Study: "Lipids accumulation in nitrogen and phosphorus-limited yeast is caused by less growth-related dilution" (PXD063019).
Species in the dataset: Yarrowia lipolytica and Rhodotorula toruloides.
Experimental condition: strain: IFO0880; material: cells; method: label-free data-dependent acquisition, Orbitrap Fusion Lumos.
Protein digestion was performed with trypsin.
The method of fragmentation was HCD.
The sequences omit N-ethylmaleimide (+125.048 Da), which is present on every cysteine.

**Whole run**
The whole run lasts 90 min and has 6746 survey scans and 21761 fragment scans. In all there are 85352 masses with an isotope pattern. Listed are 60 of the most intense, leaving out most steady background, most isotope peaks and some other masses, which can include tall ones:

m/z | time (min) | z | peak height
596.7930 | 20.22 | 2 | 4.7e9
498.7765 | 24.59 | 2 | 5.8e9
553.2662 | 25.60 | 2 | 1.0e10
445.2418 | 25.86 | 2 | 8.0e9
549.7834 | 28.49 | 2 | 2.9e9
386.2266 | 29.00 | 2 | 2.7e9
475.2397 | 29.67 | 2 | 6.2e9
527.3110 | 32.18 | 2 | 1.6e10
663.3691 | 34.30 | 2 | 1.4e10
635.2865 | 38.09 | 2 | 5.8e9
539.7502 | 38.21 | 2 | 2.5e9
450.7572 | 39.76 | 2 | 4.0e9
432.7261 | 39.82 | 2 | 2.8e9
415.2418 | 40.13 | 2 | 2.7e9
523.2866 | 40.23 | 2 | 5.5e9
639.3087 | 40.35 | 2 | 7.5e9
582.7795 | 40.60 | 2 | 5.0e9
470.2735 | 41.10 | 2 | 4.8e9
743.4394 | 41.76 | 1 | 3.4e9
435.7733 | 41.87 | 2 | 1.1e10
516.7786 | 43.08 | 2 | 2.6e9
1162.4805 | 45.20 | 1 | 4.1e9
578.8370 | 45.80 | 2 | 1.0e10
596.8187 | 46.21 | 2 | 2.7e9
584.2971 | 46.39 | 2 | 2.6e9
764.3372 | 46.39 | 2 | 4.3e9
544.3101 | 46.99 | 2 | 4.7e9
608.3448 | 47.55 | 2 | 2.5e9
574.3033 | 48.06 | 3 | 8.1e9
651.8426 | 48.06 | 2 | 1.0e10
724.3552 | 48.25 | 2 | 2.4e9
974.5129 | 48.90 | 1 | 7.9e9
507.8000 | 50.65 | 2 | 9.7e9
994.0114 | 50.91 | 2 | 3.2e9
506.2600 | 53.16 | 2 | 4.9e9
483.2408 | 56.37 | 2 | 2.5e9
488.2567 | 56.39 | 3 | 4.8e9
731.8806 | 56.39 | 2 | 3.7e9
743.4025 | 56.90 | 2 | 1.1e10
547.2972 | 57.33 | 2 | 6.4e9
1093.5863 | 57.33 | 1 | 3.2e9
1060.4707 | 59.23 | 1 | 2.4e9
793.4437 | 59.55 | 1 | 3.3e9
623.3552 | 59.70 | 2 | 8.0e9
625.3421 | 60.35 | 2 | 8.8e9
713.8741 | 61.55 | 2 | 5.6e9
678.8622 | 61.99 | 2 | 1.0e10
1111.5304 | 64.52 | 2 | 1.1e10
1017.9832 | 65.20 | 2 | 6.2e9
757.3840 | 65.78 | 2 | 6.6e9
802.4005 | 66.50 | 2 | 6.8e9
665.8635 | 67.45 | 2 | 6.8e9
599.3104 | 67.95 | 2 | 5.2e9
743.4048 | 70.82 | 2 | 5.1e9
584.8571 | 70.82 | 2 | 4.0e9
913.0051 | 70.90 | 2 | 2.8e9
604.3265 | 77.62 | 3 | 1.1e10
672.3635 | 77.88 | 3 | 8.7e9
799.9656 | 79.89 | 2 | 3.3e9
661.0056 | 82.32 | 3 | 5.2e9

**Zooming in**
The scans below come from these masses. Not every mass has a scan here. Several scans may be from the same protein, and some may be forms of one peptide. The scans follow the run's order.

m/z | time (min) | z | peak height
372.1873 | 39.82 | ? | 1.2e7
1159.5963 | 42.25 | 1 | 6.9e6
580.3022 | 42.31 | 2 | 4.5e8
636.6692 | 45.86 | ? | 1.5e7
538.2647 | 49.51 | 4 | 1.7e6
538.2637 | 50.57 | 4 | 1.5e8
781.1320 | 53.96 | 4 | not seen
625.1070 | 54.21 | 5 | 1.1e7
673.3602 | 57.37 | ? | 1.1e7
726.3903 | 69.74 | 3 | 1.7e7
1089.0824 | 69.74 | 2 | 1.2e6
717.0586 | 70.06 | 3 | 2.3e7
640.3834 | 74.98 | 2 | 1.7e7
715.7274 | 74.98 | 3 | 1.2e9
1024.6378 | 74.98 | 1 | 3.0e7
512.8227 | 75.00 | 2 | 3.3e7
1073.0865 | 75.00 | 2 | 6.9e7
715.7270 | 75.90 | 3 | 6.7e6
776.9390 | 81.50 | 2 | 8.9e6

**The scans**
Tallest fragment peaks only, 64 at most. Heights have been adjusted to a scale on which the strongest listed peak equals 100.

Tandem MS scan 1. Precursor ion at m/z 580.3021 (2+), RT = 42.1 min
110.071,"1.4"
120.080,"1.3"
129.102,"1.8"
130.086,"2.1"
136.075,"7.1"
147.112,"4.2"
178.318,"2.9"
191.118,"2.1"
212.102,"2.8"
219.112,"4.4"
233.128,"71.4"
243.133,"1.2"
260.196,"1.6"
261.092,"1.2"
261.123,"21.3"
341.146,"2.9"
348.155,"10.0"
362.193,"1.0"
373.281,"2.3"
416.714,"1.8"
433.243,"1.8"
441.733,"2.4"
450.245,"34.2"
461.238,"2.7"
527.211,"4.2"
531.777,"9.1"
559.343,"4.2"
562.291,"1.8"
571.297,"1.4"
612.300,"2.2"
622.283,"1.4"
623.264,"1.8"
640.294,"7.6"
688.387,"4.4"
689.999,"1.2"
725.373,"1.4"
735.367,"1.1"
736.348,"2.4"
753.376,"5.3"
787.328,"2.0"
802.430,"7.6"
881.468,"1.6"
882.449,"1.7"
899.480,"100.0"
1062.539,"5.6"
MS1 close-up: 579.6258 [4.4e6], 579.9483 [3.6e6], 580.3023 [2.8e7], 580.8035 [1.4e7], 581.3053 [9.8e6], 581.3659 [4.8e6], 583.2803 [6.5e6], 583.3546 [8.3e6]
Interpretation: PYPNEGELIK
Match probability: 99%
Source protein: Saccharopine dehydrogenase [NAD(+), L-lysine-forming] (RHTO0S_08e01002g, A0A061B1M7)
Ion assignments: 129.102: y1-H2O | 130.086: y1-NH3 | 136.075: immonium Y | 147.112: y1 | 212.102: internal PN | 233.128: a2 | 243.133: internal EL | 260.196: y2 | 261.123: b2 | 341.146: internal PNE | 373.281: y3 | 441.733: y8-NH3++ | 450.245: y8++ | 527.211: internal PNEGE | 531.777: y9++ | 559.343: y5 | 571.297: precursor-H2O++ | 640.294: internal PNEGEL | 688.387: y6 | 787.328: b7 | 802.430: y7 | 881.468: y8-H2O | 882.449: y8-NH3 | 899.480: y8 | 1062.539: y9

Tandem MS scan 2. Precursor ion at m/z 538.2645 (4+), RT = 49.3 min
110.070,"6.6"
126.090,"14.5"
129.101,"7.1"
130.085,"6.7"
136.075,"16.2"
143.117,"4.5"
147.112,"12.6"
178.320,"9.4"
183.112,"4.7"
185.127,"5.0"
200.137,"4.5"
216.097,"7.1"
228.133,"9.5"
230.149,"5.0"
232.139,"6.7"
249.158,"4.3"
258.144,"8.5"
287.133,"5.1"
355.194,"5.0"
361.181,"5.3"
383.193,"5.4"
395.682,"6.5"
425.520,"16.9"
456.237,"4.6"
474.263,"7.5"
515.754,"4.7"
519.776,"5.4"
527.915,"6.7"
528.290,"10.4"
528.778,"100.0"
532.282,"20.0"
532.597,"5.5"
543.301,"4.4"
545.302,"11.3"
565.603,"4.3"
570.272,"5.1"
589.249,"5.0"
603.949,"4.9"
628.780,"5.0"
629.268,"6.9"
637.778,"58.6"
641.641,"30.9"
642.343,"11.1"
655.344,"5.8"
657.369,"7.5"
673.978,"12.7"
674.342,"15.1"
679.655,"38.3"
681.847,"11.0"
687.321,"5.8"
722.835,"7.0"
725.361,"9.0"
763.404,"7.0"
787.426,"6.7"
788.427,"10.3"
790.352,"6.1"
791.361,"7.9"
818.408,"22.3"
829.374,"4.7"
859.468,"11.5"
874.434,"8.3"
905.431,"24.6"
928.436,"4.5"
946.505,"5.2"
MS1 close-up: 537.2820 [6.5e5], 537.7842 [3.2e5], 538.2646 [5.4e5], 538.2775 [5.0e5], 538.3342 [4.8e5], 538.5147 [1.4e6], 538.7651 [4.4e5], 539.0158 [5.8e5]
Interpretation: INLDLHAVPGSQN[+0.9840]GYNHSGR
Match probability: 90%
Close rivals: INLDLHAVPGSQ[+0.9840]NGYNHSGR (prob. 5%)
Source protein: glucan 1,3-beta-glucosidase (FGENESH: predicted gene_4.41, A0A0K3C9I2)
Ion assignments for the leading candidate: 110.070: immonium H | 136.075: immonium Y | 200.137: a2 | 216.097: internal SQ | 228.133: b2 | 232.139: y2 | 395.682: y7++ | 425.520: y12+++ | 456.237: b4 | 527.915: y15+++ | 565.603: y16+++ | 570.272: y5 | 589.249: y11++ | 603.949: y17+++ | 628.780: y12-H2O++ | 629.268: y12-NH3++ | 637.778: y12++ | 641.641: y18+++ | 679.655: y19+++ | 687.321: y13++ | 722.835: y14++ | 790.352: y7 | 791.361: y15++ | 859.468: b8-NH3 | 905.431: y17++

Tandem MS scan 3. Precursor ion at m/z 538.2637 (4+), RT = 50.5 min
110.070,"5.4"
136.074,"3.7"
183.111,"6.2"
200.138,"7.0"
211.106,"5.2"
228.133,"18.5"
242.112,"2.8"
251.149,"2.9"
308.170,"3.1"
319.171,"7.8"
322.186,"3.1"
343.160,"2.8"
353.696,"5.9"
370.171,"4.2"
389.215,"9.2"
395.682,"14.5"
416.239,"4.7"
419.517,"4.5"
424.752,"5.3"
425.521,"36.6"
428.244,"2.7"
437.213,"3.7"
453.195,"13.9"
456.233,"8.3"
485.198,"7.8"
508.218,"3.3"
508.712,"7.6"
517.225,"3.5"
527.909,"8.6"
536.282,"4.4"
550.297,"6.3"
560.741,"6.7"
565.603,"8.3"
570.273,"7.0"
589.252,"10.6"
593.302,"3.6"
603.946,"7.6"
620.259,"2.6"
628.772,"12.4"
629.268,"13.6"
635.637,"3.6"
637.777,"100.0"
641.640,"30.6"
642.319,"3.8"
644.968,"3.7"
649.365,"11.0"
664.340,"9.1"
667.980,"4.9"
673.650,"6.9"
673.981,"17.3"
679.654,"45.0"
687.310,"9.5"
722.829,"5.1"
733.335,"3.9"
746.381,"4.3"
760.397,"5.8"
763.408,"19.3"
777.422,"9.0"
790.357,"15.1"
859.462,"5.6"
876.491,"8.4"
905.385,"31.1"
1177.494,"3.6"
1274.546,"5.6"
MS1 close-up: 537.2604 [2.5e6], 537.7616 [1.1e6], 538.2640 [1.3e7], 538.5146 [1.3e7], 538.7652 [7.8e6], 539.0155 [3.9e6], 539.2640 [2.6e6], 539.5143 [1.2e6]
The same precursor as scan 2. Shared peaks include that scan's y12+++, y13++, y14++, y15+++, y16+++, y17+++, y18+++ and y19+++.
Interpretation: INLDLHAVPGSQN[+0.9840]GYNHSGR
Match probability: 99%
Source protein: glucan 1,3-beta-glucosidase (FGENESH: predicted gene_4.41, A0A0K3C9I2)
Ion assignments: 110.070: immonium H | 136.074: immonium Y | 200.138: a2 | 211.106: b2-NH3 | 228.133: b2 | 242.112: internal PGS | 251.149: internal LH | 308.170: internal HAV | 319.171: y3 | 322.186: internal LHA | 343.160: internal NLD | 353.696: b6++ | 370.171: internal PGSQ | 389.215: b7++ | 395.682: y7++ | 425.521: y12+++ | 437.213: internal DLHA | 453.195: y8++ | 456.233: y4 | 485.198: internal PGSQN[+0.9840] | 508.218: y9-H2O++ | 508.712: y9-NH3++ | 517.225: y9++ | 527.909: y15+++ | 550.297: b11-H2O++ | 560.741: y10++ | 565.603: y16+++ | 570.273: y5 | 589.252: y11++ | 603.946: y17+++ | 628.772: y12-H2O++ | 629.268: y12-NH3++ | 637.777: y12++ | 641.640: y18+++ | 679.654: y19+++ | 687.310: y13++ | 722.829: y14++ | 733.335: y6 | 760.397: b7-NH3 | 777.422: b7 | 790.357: y7 | 859.462: b8-NH3 | 876.491: b8 | 905.385: y8 | 1177.494: y11 | 1274.546: y12

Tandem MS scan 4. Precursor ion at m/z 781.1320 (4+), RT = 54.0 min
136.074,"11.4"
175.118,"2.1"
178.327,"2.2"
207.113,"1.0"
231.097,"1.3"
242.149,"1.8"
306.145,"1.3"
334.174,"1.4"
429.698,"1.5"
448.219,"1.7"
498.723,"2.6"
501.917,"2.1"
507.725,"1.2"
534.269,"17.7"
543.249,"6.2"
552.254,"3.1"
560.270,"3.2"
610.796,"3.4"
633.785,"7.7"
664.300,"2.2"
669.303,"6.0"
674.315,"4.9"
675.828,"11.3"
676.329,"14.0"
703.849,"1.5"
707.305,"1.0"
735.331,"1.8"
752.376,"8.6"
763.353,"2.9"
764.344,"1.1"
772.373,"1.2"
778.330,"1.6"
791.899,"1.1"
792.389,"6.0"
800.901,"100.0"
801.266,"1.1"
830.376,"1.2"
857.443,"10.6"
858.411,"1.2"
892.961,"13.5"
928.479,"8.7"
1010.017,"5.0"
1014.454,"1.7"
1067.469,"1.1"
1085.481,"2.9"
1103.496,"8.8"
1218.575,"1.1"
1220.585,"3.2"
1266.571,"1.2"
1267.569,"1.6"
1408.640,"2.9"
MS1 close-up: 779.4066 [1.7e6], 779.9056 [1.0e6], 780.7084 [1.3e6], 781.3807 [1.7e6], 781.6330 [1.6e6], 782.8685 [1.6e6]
Interpretation: SPEFVNPSSSAYAALPPSVPHRPEYHER
Match probability: 90%
Source protein: glucan 1,3-beta-glucosidase (FGENESH: predicted gene_4.41, A0A0K3C9I2)
Ion assignments: 136.074: immonium Y | 175.118: y1 | 306.145: internal AYA | 501.917: y12+++ | 534.269: y13+++ | 560.270: b5 | 610.796: y9++ | 674.315: b6 | 703.849: y11++ | 752.376: y12++ | 791.899: y13-H2O++ | 792.389: y13-NH3++ | 800.901: y13++ | 830.376: y6 | 857.443: y14++ | 892.961: y15++ | 928.479: y16++ | 1010.017: y17++ | 1014.454: b10-H2O | 1085.481: b11-H2O | 1103.496: b11 | 1220.585: y9 | 1266.571: b12 | 1267.569: b12 M+1 | 1408.640: b14

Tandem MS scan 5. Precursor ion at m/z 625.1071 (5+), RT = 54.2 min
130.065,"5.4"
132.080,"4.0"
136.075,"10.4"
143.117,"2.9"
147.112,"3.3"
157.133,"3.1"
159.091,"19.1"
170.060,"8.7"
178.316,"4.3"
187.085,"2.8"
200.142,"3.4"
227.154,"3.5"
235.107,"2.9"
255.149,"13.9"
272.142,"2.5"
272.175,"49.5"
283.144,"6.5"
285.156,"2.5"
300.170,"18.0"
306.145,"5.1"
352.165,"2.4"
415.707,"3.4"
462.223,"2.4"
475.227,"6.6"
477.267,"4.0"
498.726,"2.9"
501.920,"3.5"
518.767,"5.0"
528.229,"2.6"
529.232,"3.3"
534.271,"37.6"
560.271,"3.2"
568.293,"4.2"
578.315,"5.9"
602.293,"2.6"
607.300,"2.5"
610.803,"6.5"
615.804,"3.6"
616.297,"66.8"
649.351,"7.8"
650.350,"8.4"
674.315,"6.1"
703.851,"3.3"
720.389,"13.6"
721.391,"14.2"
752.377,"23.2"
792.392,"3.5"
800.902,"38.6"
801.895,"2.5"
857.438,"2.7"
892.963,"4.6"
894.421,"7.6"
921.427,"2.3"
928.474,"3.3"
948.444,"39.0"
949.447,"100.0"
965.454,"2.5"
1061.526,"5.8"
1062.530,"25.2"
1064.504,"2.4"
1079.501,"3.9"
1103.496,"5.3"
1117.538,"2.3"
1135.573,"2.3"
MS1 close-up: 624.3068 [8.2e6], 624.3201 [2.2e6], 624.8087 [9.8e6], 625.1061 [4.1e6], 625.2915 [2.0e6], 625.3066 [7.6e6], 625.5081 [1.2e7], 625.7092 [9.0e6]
Same neutral mass as scan 4, at another charge and at about the same time. Shared peaks include scan 4's y11++, y12++, y12+++, y13++, y13+++, y14++, y15++ and y16++.
Interpretation: SPEFVNPSSSAYAALPPSVPHRPEYHER
Match probability: 90%
Source protein: glucan 1,3-beta-glucosidase (FGENESH: predicted gene_4.41, A0A0K3C9I2)
Ion assignments: 136.075: immonium Y | 306.145: internal AYA | 501.920: y12+++ | 534.271: y13+++ | 560.271: b5 | 610.803: y9++ | 674.315: b6 | 703.851: y11++ | 752.377: y12++ | 792.392: y13-NH3++ | 800.902: y13++ | 857.438: y14++ | 892.963: y15++ | 928.474: y16++ | 1103.496: b11

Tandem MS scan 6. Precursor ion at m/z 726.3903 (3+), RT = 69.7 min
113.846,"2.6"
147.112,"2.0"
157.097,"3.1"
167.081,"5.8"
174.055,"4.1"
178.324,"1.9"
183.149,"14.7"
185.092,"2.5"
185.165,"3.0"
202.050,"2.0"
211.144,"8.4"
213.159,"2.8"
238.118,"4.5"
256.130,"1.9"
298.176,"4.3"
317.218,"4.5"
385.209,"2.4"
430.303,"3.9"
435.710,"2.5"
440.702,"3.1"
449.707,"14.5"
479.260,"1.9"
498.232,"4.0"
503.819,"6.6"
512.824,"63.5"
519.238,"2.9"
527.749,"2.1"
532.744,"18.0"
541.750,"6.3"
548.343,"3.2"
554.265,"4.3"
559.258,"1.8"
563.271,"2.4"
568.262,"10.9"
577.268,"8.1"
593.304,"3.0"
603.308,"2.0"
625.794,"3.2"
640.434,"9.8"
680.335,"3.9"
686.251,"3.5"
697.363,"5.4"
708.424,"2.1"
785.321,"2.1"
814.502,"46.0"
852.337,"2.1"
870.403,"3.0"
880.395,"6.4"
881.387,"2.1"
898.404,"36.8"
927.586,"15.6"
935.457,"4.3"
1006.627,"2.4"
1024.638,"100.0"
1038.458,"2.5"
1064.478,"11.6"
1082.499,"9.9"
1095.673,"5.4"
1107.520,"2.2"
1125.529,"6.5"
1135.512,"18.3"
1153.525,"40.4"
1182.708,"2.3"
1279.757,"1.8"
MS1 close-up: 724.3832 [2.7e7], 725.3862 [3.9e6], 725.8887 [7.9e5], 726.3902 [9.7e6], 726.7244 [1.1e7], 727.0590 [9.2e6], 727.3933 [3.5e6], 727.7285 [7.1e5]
Interpretation: LVEHNSW[+31.9898]PSAPLSSPIIGLK
Match probability: 90%
Source protein: Saccharopine dehydrogenase [NAD(+), L-lysine-forming] (RHTO0S_08e01002g, A0A061B1M7)
Ion assignments: 147.112: y1 | 157.097: internal PS-CO | 167.081: internal PS-H2O | 183.149: internal PL-CO | 185.092: internal PS | 185.165: a2 | 211.144: internal PL | 213.159: b2 | 238.118: internal PSA-H2O | 256.130: internal PSA | 298.176: internal PLS | 317.218: y3 | 385.209: internal PLSS | 430.303: y4 | 440.702: b7-H2O++ | 449.707: b7++ | 479.260: b4 | 498.232: b8++ | 503.819: y10-H2O++ | 512.824: y10++ | 532.744: b9-H2O++ | 541.750: b9++ | 548.343: y11++ | 568.262: b10-H2O++ | 577.268: b10++ | 593.304: b5 | 625.794: b11++ | 640.434: y6 | 680.335: b6 | 814.502: y8 | 880.395: b7-H2O | 881.387: b7-NH3 | 898.404: b7 | 927.586: y9 | 1006.627: y10-H2O | 1024.638: y10 | 1064.478: b9-H2O | 1082.499: b9 | 1095.673: y11 | 1125.529: a10 | 1135.512: b10-H2O | 1153.525: b10 | 1182.708: y12 | 1279.757: y13

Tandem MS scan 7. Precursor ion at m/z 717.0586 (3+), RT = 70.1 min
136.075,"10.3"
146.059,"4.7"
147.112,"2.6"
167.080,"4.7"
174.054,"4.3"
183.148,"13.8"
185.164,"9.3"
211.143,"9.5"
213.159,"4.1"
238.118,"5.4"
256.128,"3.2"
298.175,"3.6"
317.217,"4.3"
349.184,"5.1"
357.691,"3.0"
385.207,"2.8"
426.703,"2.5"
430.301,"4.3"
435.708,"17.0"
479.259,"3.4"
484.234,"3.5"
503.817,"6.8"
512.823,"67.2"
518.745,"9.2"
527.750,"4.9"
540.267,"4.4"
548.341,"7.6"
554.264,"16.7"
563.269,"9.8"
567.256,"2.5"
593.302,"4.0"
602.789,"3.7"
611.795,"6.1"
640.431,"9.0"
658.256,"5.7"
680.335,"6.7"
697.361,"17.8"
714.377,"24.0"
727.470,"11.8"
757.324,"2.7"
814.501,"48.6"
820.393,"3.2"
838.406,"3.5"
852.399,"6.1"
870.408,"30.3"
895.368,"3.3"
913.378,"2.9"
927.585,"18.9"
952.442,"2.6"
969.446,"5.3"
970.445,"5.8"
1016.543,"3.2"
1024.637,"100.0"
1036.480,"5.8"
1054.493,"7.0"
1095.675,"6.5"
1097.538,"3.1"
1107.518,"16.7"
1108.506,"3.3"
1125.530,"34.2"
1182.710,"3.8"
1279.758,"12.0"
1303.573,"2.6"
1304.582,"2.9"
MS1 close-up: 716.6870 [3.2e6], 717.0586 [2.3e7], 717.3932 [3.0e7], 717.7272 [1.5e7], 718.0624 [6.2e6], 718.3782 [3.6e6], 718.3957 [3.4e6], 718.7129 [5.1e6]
Against scan 6, the neutral mass is about 28.00 Da lighter. Shared peaks include that scan's y8, y9, y10, y10++, y11, y11++, y12 and y13. Shifted by that mass, divided by the ion's charge: that scan's b7 to 870.408, b7++ to 435.708, b8++ to 484.234, b9 to 1054.493, b9++ to 527.750.
Interpretation: LVEHNSW[+3.9949]PSAPLSSPIIGLK
Match probability: 90%
Source protein: Saccharopine dehydrogenase [NAD(+), L-lysine-forming] (RHTO0S_08e01002g, A0A061B1M7)
Ion assignments: 147.112: y1 | 183.148: internal PL-CO | 185.164: a2 | 211.143: internal PL | 213.159: b2 | 238.118: internal PSA-H2O | 256.128: internal PSA | 298.175: internal PLS | 317.217: y3 | 385.207: internal PLSS | 426.703: b7-H2O++ | 430.301: y4 | 435.708: b7++ | 479.259: b4 | 484.234: b8++ | 503.817: y10-H2O++ | 512.823: y10++ | 518.745: b9-H2O++ | 527.750: b9++ | 548.341: y11++ | 554.264: b10-H2O++ | 563.269: b10++ | 593.302: b5 | 602.789: b11-H2O++ | 611.795: b11++ | 680.335: b6 | 727.470: y7 | 814.501: y8 | 852.399: b7-H2O | 870.408: b7 | 927.585: y9 | 1024.637: y10 | 1036.480: b9-H2O | 1054.493: b9 | 1095.675: y11 | 1097.538: a10 | 1107.518: b10-H2O | 1108.506: b10-NH3 | 1125.530: b10 | 1182.710: y12 | 1279.758: y13

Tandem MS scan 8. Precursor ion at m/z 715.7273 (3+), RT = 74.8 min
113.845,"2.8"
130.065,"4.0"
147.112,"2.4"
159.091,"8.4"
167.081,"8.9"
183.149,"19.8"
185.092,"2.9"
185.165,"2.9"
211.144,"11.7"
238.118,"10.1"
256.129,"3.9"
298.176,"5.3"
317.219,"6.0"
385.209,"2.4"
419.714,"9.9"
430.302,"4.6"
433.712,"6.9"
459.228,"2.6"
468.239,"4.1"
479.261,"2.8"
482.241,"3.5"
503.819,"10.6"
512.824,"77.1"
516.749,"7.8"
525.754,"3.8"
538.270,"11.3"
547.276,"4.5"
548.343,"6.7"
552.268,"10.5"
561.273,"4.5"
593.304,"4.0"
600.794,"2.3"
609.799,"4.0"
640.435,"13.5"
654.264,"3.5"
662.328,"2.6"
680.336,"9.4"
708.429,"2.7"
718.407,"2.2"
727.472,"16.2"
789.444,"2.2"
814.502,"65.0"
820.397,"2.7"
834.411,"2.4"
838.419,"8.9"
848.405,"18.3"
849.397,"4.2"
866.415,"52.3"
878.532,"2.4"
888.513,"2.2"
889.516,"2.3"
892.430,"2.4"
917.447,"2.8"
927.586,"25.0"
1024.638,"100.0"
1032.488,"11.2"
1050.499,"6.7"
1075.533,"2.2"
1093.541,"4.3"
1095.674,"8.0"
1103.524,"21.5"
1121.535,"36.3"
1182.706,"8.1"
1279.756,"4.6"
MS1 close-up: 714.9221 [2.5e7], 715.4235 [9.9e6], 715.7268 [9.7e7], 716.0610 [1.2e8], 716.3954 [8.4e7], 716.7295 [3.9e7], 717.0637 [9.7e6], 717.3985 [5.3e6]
Relative to scan 7, this peptide measures about 3.99 Da lighter. The peaks in common include scan 7's y8, y9, y10, y10++, y11, y11++, y12 and y13. Shifted by that mass, divided by the ion's charge: scan 7's b7 to 866.415, b7++ to 433.712, b8++ to 482.241, b9 to 1050.499, b9++ to 525.754.
Interpretation: LVEHNSWPSAPLSSPIIGLK
Match probability: 99%
Source protein: Saccharopine dehydrogenase [NAD(+), L-lysine-forming] (RHTO0S_08e01002g, A0A061B1M7)
Ion assignments: 147.112: y1 | 159.091: immonium W | 167.081: internal PS-H2O | 183.149: internal PL-CO | 185.092: internal PS | 185.165: a2 | 211.144: internal PL | 238.118: internal PSA-H2O | 256.129: internal PSA | 298.176: internal PLS | 317.219: y3 | 385.209: internal PLSS | 430.302: y4 | 433.712: b7++ | 479.261: b4 | 482.241: b8++ | 503.819: y10-H2O++ | 512.824: y10++ | 516.749: b9-H2O++ | 525.754: b9++ | 548.343: y11++ | 552.268: b10-H2O++ | 561.273: b10++ | 593.304: b5 | 600.794: b11-H2O++ | 609.799: b11++ | 640.435: y6 | 662.328: b6-H2O | 680.336: b6 | 727.472: y7 | 814.502: y8 | 838.419: a7 | 848.405: b7-H2O | 849.397: b7-NH3 | 866.415: b7 | 927.586: y9 | 1024.638: y10 | 1032.488: b9-H2O | 1050.499: b9 | 1093.541: a10 | 1095.674: y11 | 1103.524: b10-H2O | 1121.535: b10 | 1182.706: y12 | 1279.756: y13

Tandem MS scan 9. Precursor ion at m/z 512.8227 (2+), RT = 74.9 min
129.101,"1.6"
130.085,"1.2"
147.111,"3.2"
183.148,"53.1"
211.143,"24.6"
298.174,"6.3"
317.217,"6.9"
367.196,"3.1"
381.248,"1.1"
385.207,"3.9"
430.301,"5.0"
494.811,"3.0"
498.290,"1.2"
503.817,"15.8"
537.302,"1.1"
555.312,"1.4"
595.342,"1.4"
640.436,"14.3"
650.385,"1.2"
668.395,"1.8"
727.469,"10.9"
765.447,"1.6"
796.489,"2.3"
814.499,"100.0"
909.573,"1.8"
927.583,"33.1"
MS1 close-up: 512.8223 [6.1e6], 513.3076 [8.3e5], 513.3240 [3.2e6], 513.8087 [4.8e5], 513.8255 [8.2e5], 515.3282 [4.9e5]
Compared with scan 8, this peptide measures about 1120.53 Da lighter. The two peak together, so the shorter may have broken off the longer in the ion source. Shared peaks include scan 8's y1, y3, y4, y6, y7, y8 and y9.
Interpretation: PLSSPIIGLK
Match probability: 99%
Source protein: Saccharopine dehydrogenase [NAD(+), L-lysine-forming] (RHTO0S_08e01002g, A0A061B1M7)
Ion assignments: 129.101: y1-H2O | 130.085: y1-NH3 | 147.111: y1 | 183.148: a2 | 211.143: b2 | 298.174: b3 | 317.217: y3 | 367.196: b4-H2O | 381.248: internal PIIG | 385.207: b4 | 430.301: y4 | 503.817: precursor-H2O++ | 595.342: b6 | 640.436: y6 | 727.469: y7 | 765.447: b8 | 796.489: y8-H2O | 814.499: y8 | 909.573: y9-H2O | 927.583: y9

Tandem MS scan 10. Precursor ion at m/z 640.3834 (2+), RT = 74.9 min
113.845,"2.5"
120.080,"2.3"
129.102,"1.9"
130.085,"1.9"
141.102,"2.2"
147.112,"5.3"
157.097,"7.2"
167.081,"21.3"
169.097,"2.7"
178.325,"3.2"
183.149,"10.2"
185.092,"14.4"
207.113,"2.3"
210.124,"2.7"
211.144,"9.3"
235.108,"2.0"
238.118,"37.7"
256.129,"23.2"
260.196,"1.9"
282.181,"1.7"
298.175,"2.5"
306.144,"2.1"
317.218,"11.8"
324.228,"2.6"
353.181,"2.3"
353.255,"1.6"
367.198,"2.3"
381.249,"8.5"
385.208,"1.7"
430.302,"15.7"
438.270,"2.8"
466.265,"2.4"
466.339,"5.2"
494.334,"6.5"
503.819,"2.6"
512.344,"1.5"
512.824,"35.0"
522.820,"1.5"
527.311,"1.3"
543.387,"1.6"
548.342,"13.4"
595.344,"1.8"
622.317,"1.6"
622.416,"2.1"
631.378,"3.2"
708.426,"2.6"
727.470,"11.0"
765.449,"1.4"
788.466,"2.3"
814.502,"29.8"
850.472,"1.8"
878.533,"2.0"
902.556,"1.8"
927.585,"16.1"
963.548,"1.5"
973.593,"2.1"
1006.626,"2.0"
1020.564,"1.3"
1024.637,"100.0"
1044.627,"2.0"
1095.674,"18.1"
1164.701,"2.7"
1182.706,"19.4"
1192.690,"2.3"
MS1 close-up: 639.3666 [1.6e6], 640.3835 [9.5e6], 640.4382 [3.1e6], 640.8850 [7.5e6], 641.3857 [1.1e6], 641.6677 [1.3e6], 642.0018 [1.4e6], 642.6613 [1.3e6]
Relative to scan 9, this peptide measures about 255.12 Da heavier. The two peak together, so the shorter may have broken off the longer in the ion source. Shared peaks include that scan's y1, y3, y4, y7, y8 and y9. Moved by the same mass: scan 9's b2 to 466.265 (b5 here), b6 to 850.472 (b9 here), b8 to 1020.564 (b11 here).
Interpretation: PSAPLSSPIIGLK
Match probability: 99%
Source protein: Saccharopine dehydrogenase [NAD(+), L-lysine-forming] (RHTO0S_08e01002g, A0A061B1M7)
Ion assignments: 129.102: y1-H2O | 130.085: y1-NH3 | 141.102: internal AP-CO | 147.112: y1 | 157.097: a2 | 167.081: b2-H2O | 169.097: internal AP | 183.149: internal PL-CO | 185.092: b2 | 211.144: internal PL | 238.118: b3-H2O | 256.129: b3 | 260.196: y2 | 282.181: internal APL | 298.175: internal PLS | 317.218: y3 | 324.228: internal PII | 353.181: b4 | 381.249: internal PIIG | 385.208: internal PLSS | 430.302: y4 | 438.270: a5 | 466.265: b5 | 494.334: internal PIIGL | 503.819: y10-H2O++ | 512.824: y10++ | 543.387: y5 | 548.342: y11++ | 595.344: internal PLSSPI | 622.317: b7-H2O | 631.378: precursor-H2O++ | 727.470: y7 | 814.502: y8 | 850.472: b9 | 927.585: y9 | 963.548: b10 | 1006.626: y10-H2O | 1020.564: b11 | 1024.637: y10 | 1095.674: y11 | 1164.701: y12-H2O | 1182.706: y12

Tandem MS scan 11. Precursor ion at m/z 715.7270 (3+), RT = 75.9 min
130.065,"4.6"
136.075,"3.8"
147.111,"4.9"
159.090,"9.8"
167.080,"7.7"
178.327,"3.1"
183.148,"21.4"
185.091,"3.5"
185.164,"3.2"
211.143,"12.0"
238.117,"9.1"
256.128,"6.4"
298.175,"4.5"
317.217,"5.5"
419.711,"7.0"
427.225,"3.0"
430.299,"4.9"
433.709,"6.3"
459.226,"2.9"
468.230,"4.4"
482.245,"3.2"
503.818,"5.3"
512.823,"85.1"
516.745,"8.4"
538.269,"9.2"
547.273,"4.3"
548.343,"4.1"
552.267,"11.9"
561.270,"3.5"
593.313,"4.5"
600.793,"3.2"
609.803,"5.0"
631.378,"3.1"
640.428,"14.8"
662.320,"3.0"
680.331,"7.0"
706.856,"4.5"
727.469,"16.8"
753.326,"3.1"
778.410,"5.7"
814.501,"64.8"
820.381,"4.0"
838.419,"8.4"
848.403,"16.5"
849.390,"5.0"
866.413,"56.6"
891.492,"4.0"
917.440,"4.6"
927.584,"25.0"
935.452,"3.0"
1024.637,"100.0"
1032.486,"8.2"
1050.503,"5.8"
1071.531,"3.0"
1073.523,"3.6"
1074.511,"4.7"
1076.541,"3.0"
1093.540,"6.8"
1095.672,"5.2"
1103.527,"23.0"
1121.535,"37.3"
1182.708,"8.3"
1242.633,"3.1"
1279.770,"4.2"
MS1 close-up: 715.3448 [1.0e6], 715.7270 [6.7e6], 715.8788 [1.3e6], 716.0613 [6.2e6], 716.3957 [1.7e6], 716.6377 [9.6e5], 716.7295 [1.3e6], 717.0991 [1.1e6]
Same precursor as scan 8. The peaks in common include that scan's y8, y9, y10, y10++, y11, y11++, y12 and y13.
Interpretation: LVEHNSWPSAPLSSPIIGLK
Match probability: 99%
Source protein: Saccharopine dehydrogenase [NAD(+), L-lysine-forming] (RHTO0S_08e01002g, A0A061B1M7)
Ion assignments: 147.111: y1 | 159.090: immonium W | 167.080: internal PS-H2O | 183.148: internal PL-CO | 185.091: internal PS | 185.164: a2 | 211.143: internal PL | 238.117: internal PSA-H2O | 256.128: internal PSA | 298.175: internal PLS | 317.217: y3 | 430.299: y4 | 433.709: b7++ | 503.818: y10-H2O++ | 512.823: y10++ | 516.745: b9-H2O++ | 548.343: y11++ | 552.267: b10-H2O++ | 561.270: b10++ | 600.793: b11-H2O++ | 609.803: b11++ | 631.378: y13-H2O++ | 662.320: b6-H2O | 680.331: b6 | 727.469: y7 | 814.501: y8 | 838.419: a7 | 848.403: b7-H2O | 849.390: b7-NH3 | 866.413: b7 | 927.584: y9 | 1024.637: y10 | 1032.486: b9-H2O | 1050.503: b9 | 1093.540: a10 | 1095.672: y11 | 1103.527: b10-H2O | 1121.535: b10 | 1182.708: y12 | 1279.770: y13

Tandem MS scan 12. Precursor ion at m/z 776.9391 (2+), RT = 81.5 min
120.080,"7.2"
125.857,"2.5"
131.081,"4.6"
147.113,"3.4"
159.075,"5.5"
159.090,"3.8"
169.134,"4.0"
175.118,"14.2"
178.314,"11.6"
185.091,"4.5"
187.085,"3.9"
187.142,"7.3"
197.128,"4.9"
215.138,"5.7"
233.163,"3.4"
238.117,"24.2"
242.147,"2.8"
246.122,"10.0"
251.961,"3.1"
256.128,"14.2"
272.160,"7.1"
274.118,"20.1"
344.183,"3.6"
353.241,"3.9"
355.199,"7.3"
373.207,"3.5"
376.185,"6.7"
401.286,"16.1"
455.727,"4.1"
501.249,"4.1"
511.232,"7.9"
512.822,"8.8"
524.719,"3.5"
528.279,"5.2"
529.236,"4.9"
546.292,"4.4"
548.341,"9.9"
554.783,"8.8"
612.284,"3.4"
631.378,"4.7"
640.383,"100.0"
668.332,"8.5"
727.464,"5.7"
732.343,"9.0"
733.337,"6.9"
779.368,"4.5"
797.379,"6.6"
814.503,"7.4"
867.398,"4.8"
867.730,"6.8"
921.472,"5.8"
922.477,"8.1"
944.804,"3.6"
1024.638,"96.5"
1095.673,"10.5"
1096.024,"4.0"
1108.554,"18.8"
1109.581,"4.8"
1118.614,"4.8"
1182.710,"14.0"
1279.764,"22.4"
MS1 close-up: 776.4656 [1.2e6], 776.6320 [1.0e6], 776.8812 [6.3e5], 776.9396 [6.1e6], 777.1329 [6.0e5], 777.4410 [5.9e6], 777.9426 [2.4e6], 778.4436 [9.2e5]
Compared with scan 10, the neutral mass is about 273.11 Da heavier. The peaks in common include that scan's y1, y7, y8, y10, y10++, y11, y11++ and y12. Moved by the same mass: scan 10's b3 to 529.236 (b5 here).
Interpretation: SWPSAPLSSPIIGLK
Match probability: 99%
Source protein: Saccharopine dehydrogenase [NAD(+), L-lysine-forming] (RHTO0S_08e01002g, A0A061B1M7)
Ion assignments: 131.081: internal SA-CO | 147.113: y1 | 159.075: internal SA | 159.090: immonium W | 185.091: internal PS | 238.117: internal PSA-H2O | 246.122: a2 | 256.128: internal PSA | 274.118: b2 | 511.232: b5-H2O | 512.822: y10++ | 529.236: b5 | 548.341: y11++ | 631.378: y13-H2O++ | 640.383: y13++ | 727.464: y7 | 814.503: y8 | 1024.638: y10 | 1095.673: y11 | 1182.710: y12 | 1279.764: y13

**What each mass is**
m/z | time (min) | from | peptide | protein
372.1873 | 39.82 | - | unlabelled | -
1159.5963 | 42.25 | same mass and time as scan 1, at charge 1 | PYPNEGELIK | Saccharopine dehydrogenase [NAD(+), L-lysine-forming] (A0A061B1M7)
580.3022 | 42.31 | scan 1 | PYPNEGELIK | Saccharopine dehydrogenase [NAD(+), L-lysine-forming] (A0A061B1M7)
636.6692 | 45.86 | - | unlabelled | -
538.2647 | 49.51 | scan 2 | INLDLHAVPGSQN[+0.9840]GYNHSGR (site uncertain) | glucan 1,3-beta-glucosidase (A0A0K3C9I2)
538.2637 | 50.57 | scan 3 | INLDLHAVPGSQN[+0.9840]GYNHSGR | glucan 1,3-beta-glucosidase (A0A0K3C9I2)
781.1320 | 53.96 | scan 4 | SPEFVNPSSSAYAALPPSVPHRPEYHER | glucan 1,3-beta-glucosidase (A0A0K3C9I2)
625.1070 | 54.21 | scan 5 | SPEFVNPSSSAYAALPPSVPHRPEYHER | glucan 1,3-beta-glucosidase (A0A0K3C9I2)
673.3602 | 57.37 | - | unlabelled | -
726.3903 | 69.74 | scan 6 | LVEHNSW[+31.9898]PSAPLSSPIIGLK | Saccharopine dehydrogenase [NAD(+), L-lysine-forming] (A0A061B1M7)
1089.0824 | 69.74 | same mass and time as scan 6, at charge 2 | LVEHNSW[+31.9898]PSAPLSSPIIGLK | Saccharopine dehydrogenase [NAD(+), L-lysine-forming] (A0A061B1M7)
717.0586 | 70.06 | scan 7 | LVEHNSW[+3.9949]PSAPLSSPIIGLK | Saccharopine dehydrogenase [NAD(+), L-lysine-forming] (A0A061B1M7)
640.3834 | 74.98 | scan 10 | PSAPLSSPIIGLK | Saccharopine dehydrogenase [NAD(+), L-lysine-forming] (A0A061B1M7)
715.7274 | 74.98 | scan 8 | LVEHNSWPSAPLSSPIIGLK | Saccharopine dehydrogenase [NAD(+), L-lysine-forming] (A0A061B1M7)
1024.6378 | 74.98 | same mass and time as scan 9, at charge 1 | PLSSPIIGLK | Saccharopine dehydrogenase [NAD(+), L-lysine-forming] (A0A061B1M7)
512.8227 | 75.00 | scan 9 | PLSSPIIGLK | Saccharopine dehydrogenase [NAD(+), L-lysine-forming] (A0A061B1M7)
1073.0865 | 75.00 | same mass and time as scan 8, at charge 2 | LVEHNSWPSAPLSSPIIGLK | Saccharopine dehydrogenase [NAD(+), L-lysine-forming] (A0A061B1M7)
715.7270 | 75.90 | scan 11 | LVEHNSWPSAPLSSPIIGLK | Saccharopine dehydrogenase [NAD(+), L-lysine-forming] (A0A061B1M7)
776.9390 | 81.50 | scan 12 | SWPSAPLSSPIIGLK | Saccharopine dehydrogenase [NAD(+), L-lysine-forming] (A0A061B1M7)

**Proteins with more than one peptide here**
- Scans 1, 6, 7, 8, 9, 10, 11 and 12: 5 peptides of Saccharopine dehydrogenase [NAD(+), L-lysine-forming] (RHTO0S_08e01002g, A0A061B1M7). These scans cover residues 58-77 and 171-180 of its 398 residues.
- Scans 2, 3, 4 and 5: 2 peptides of glucan 1,3-beta-glucosidase (FGENESH: predicted gene_4.41, A0A0K3C9I2). These scans cover residues 38-65 and 427-446 of its 948 residues.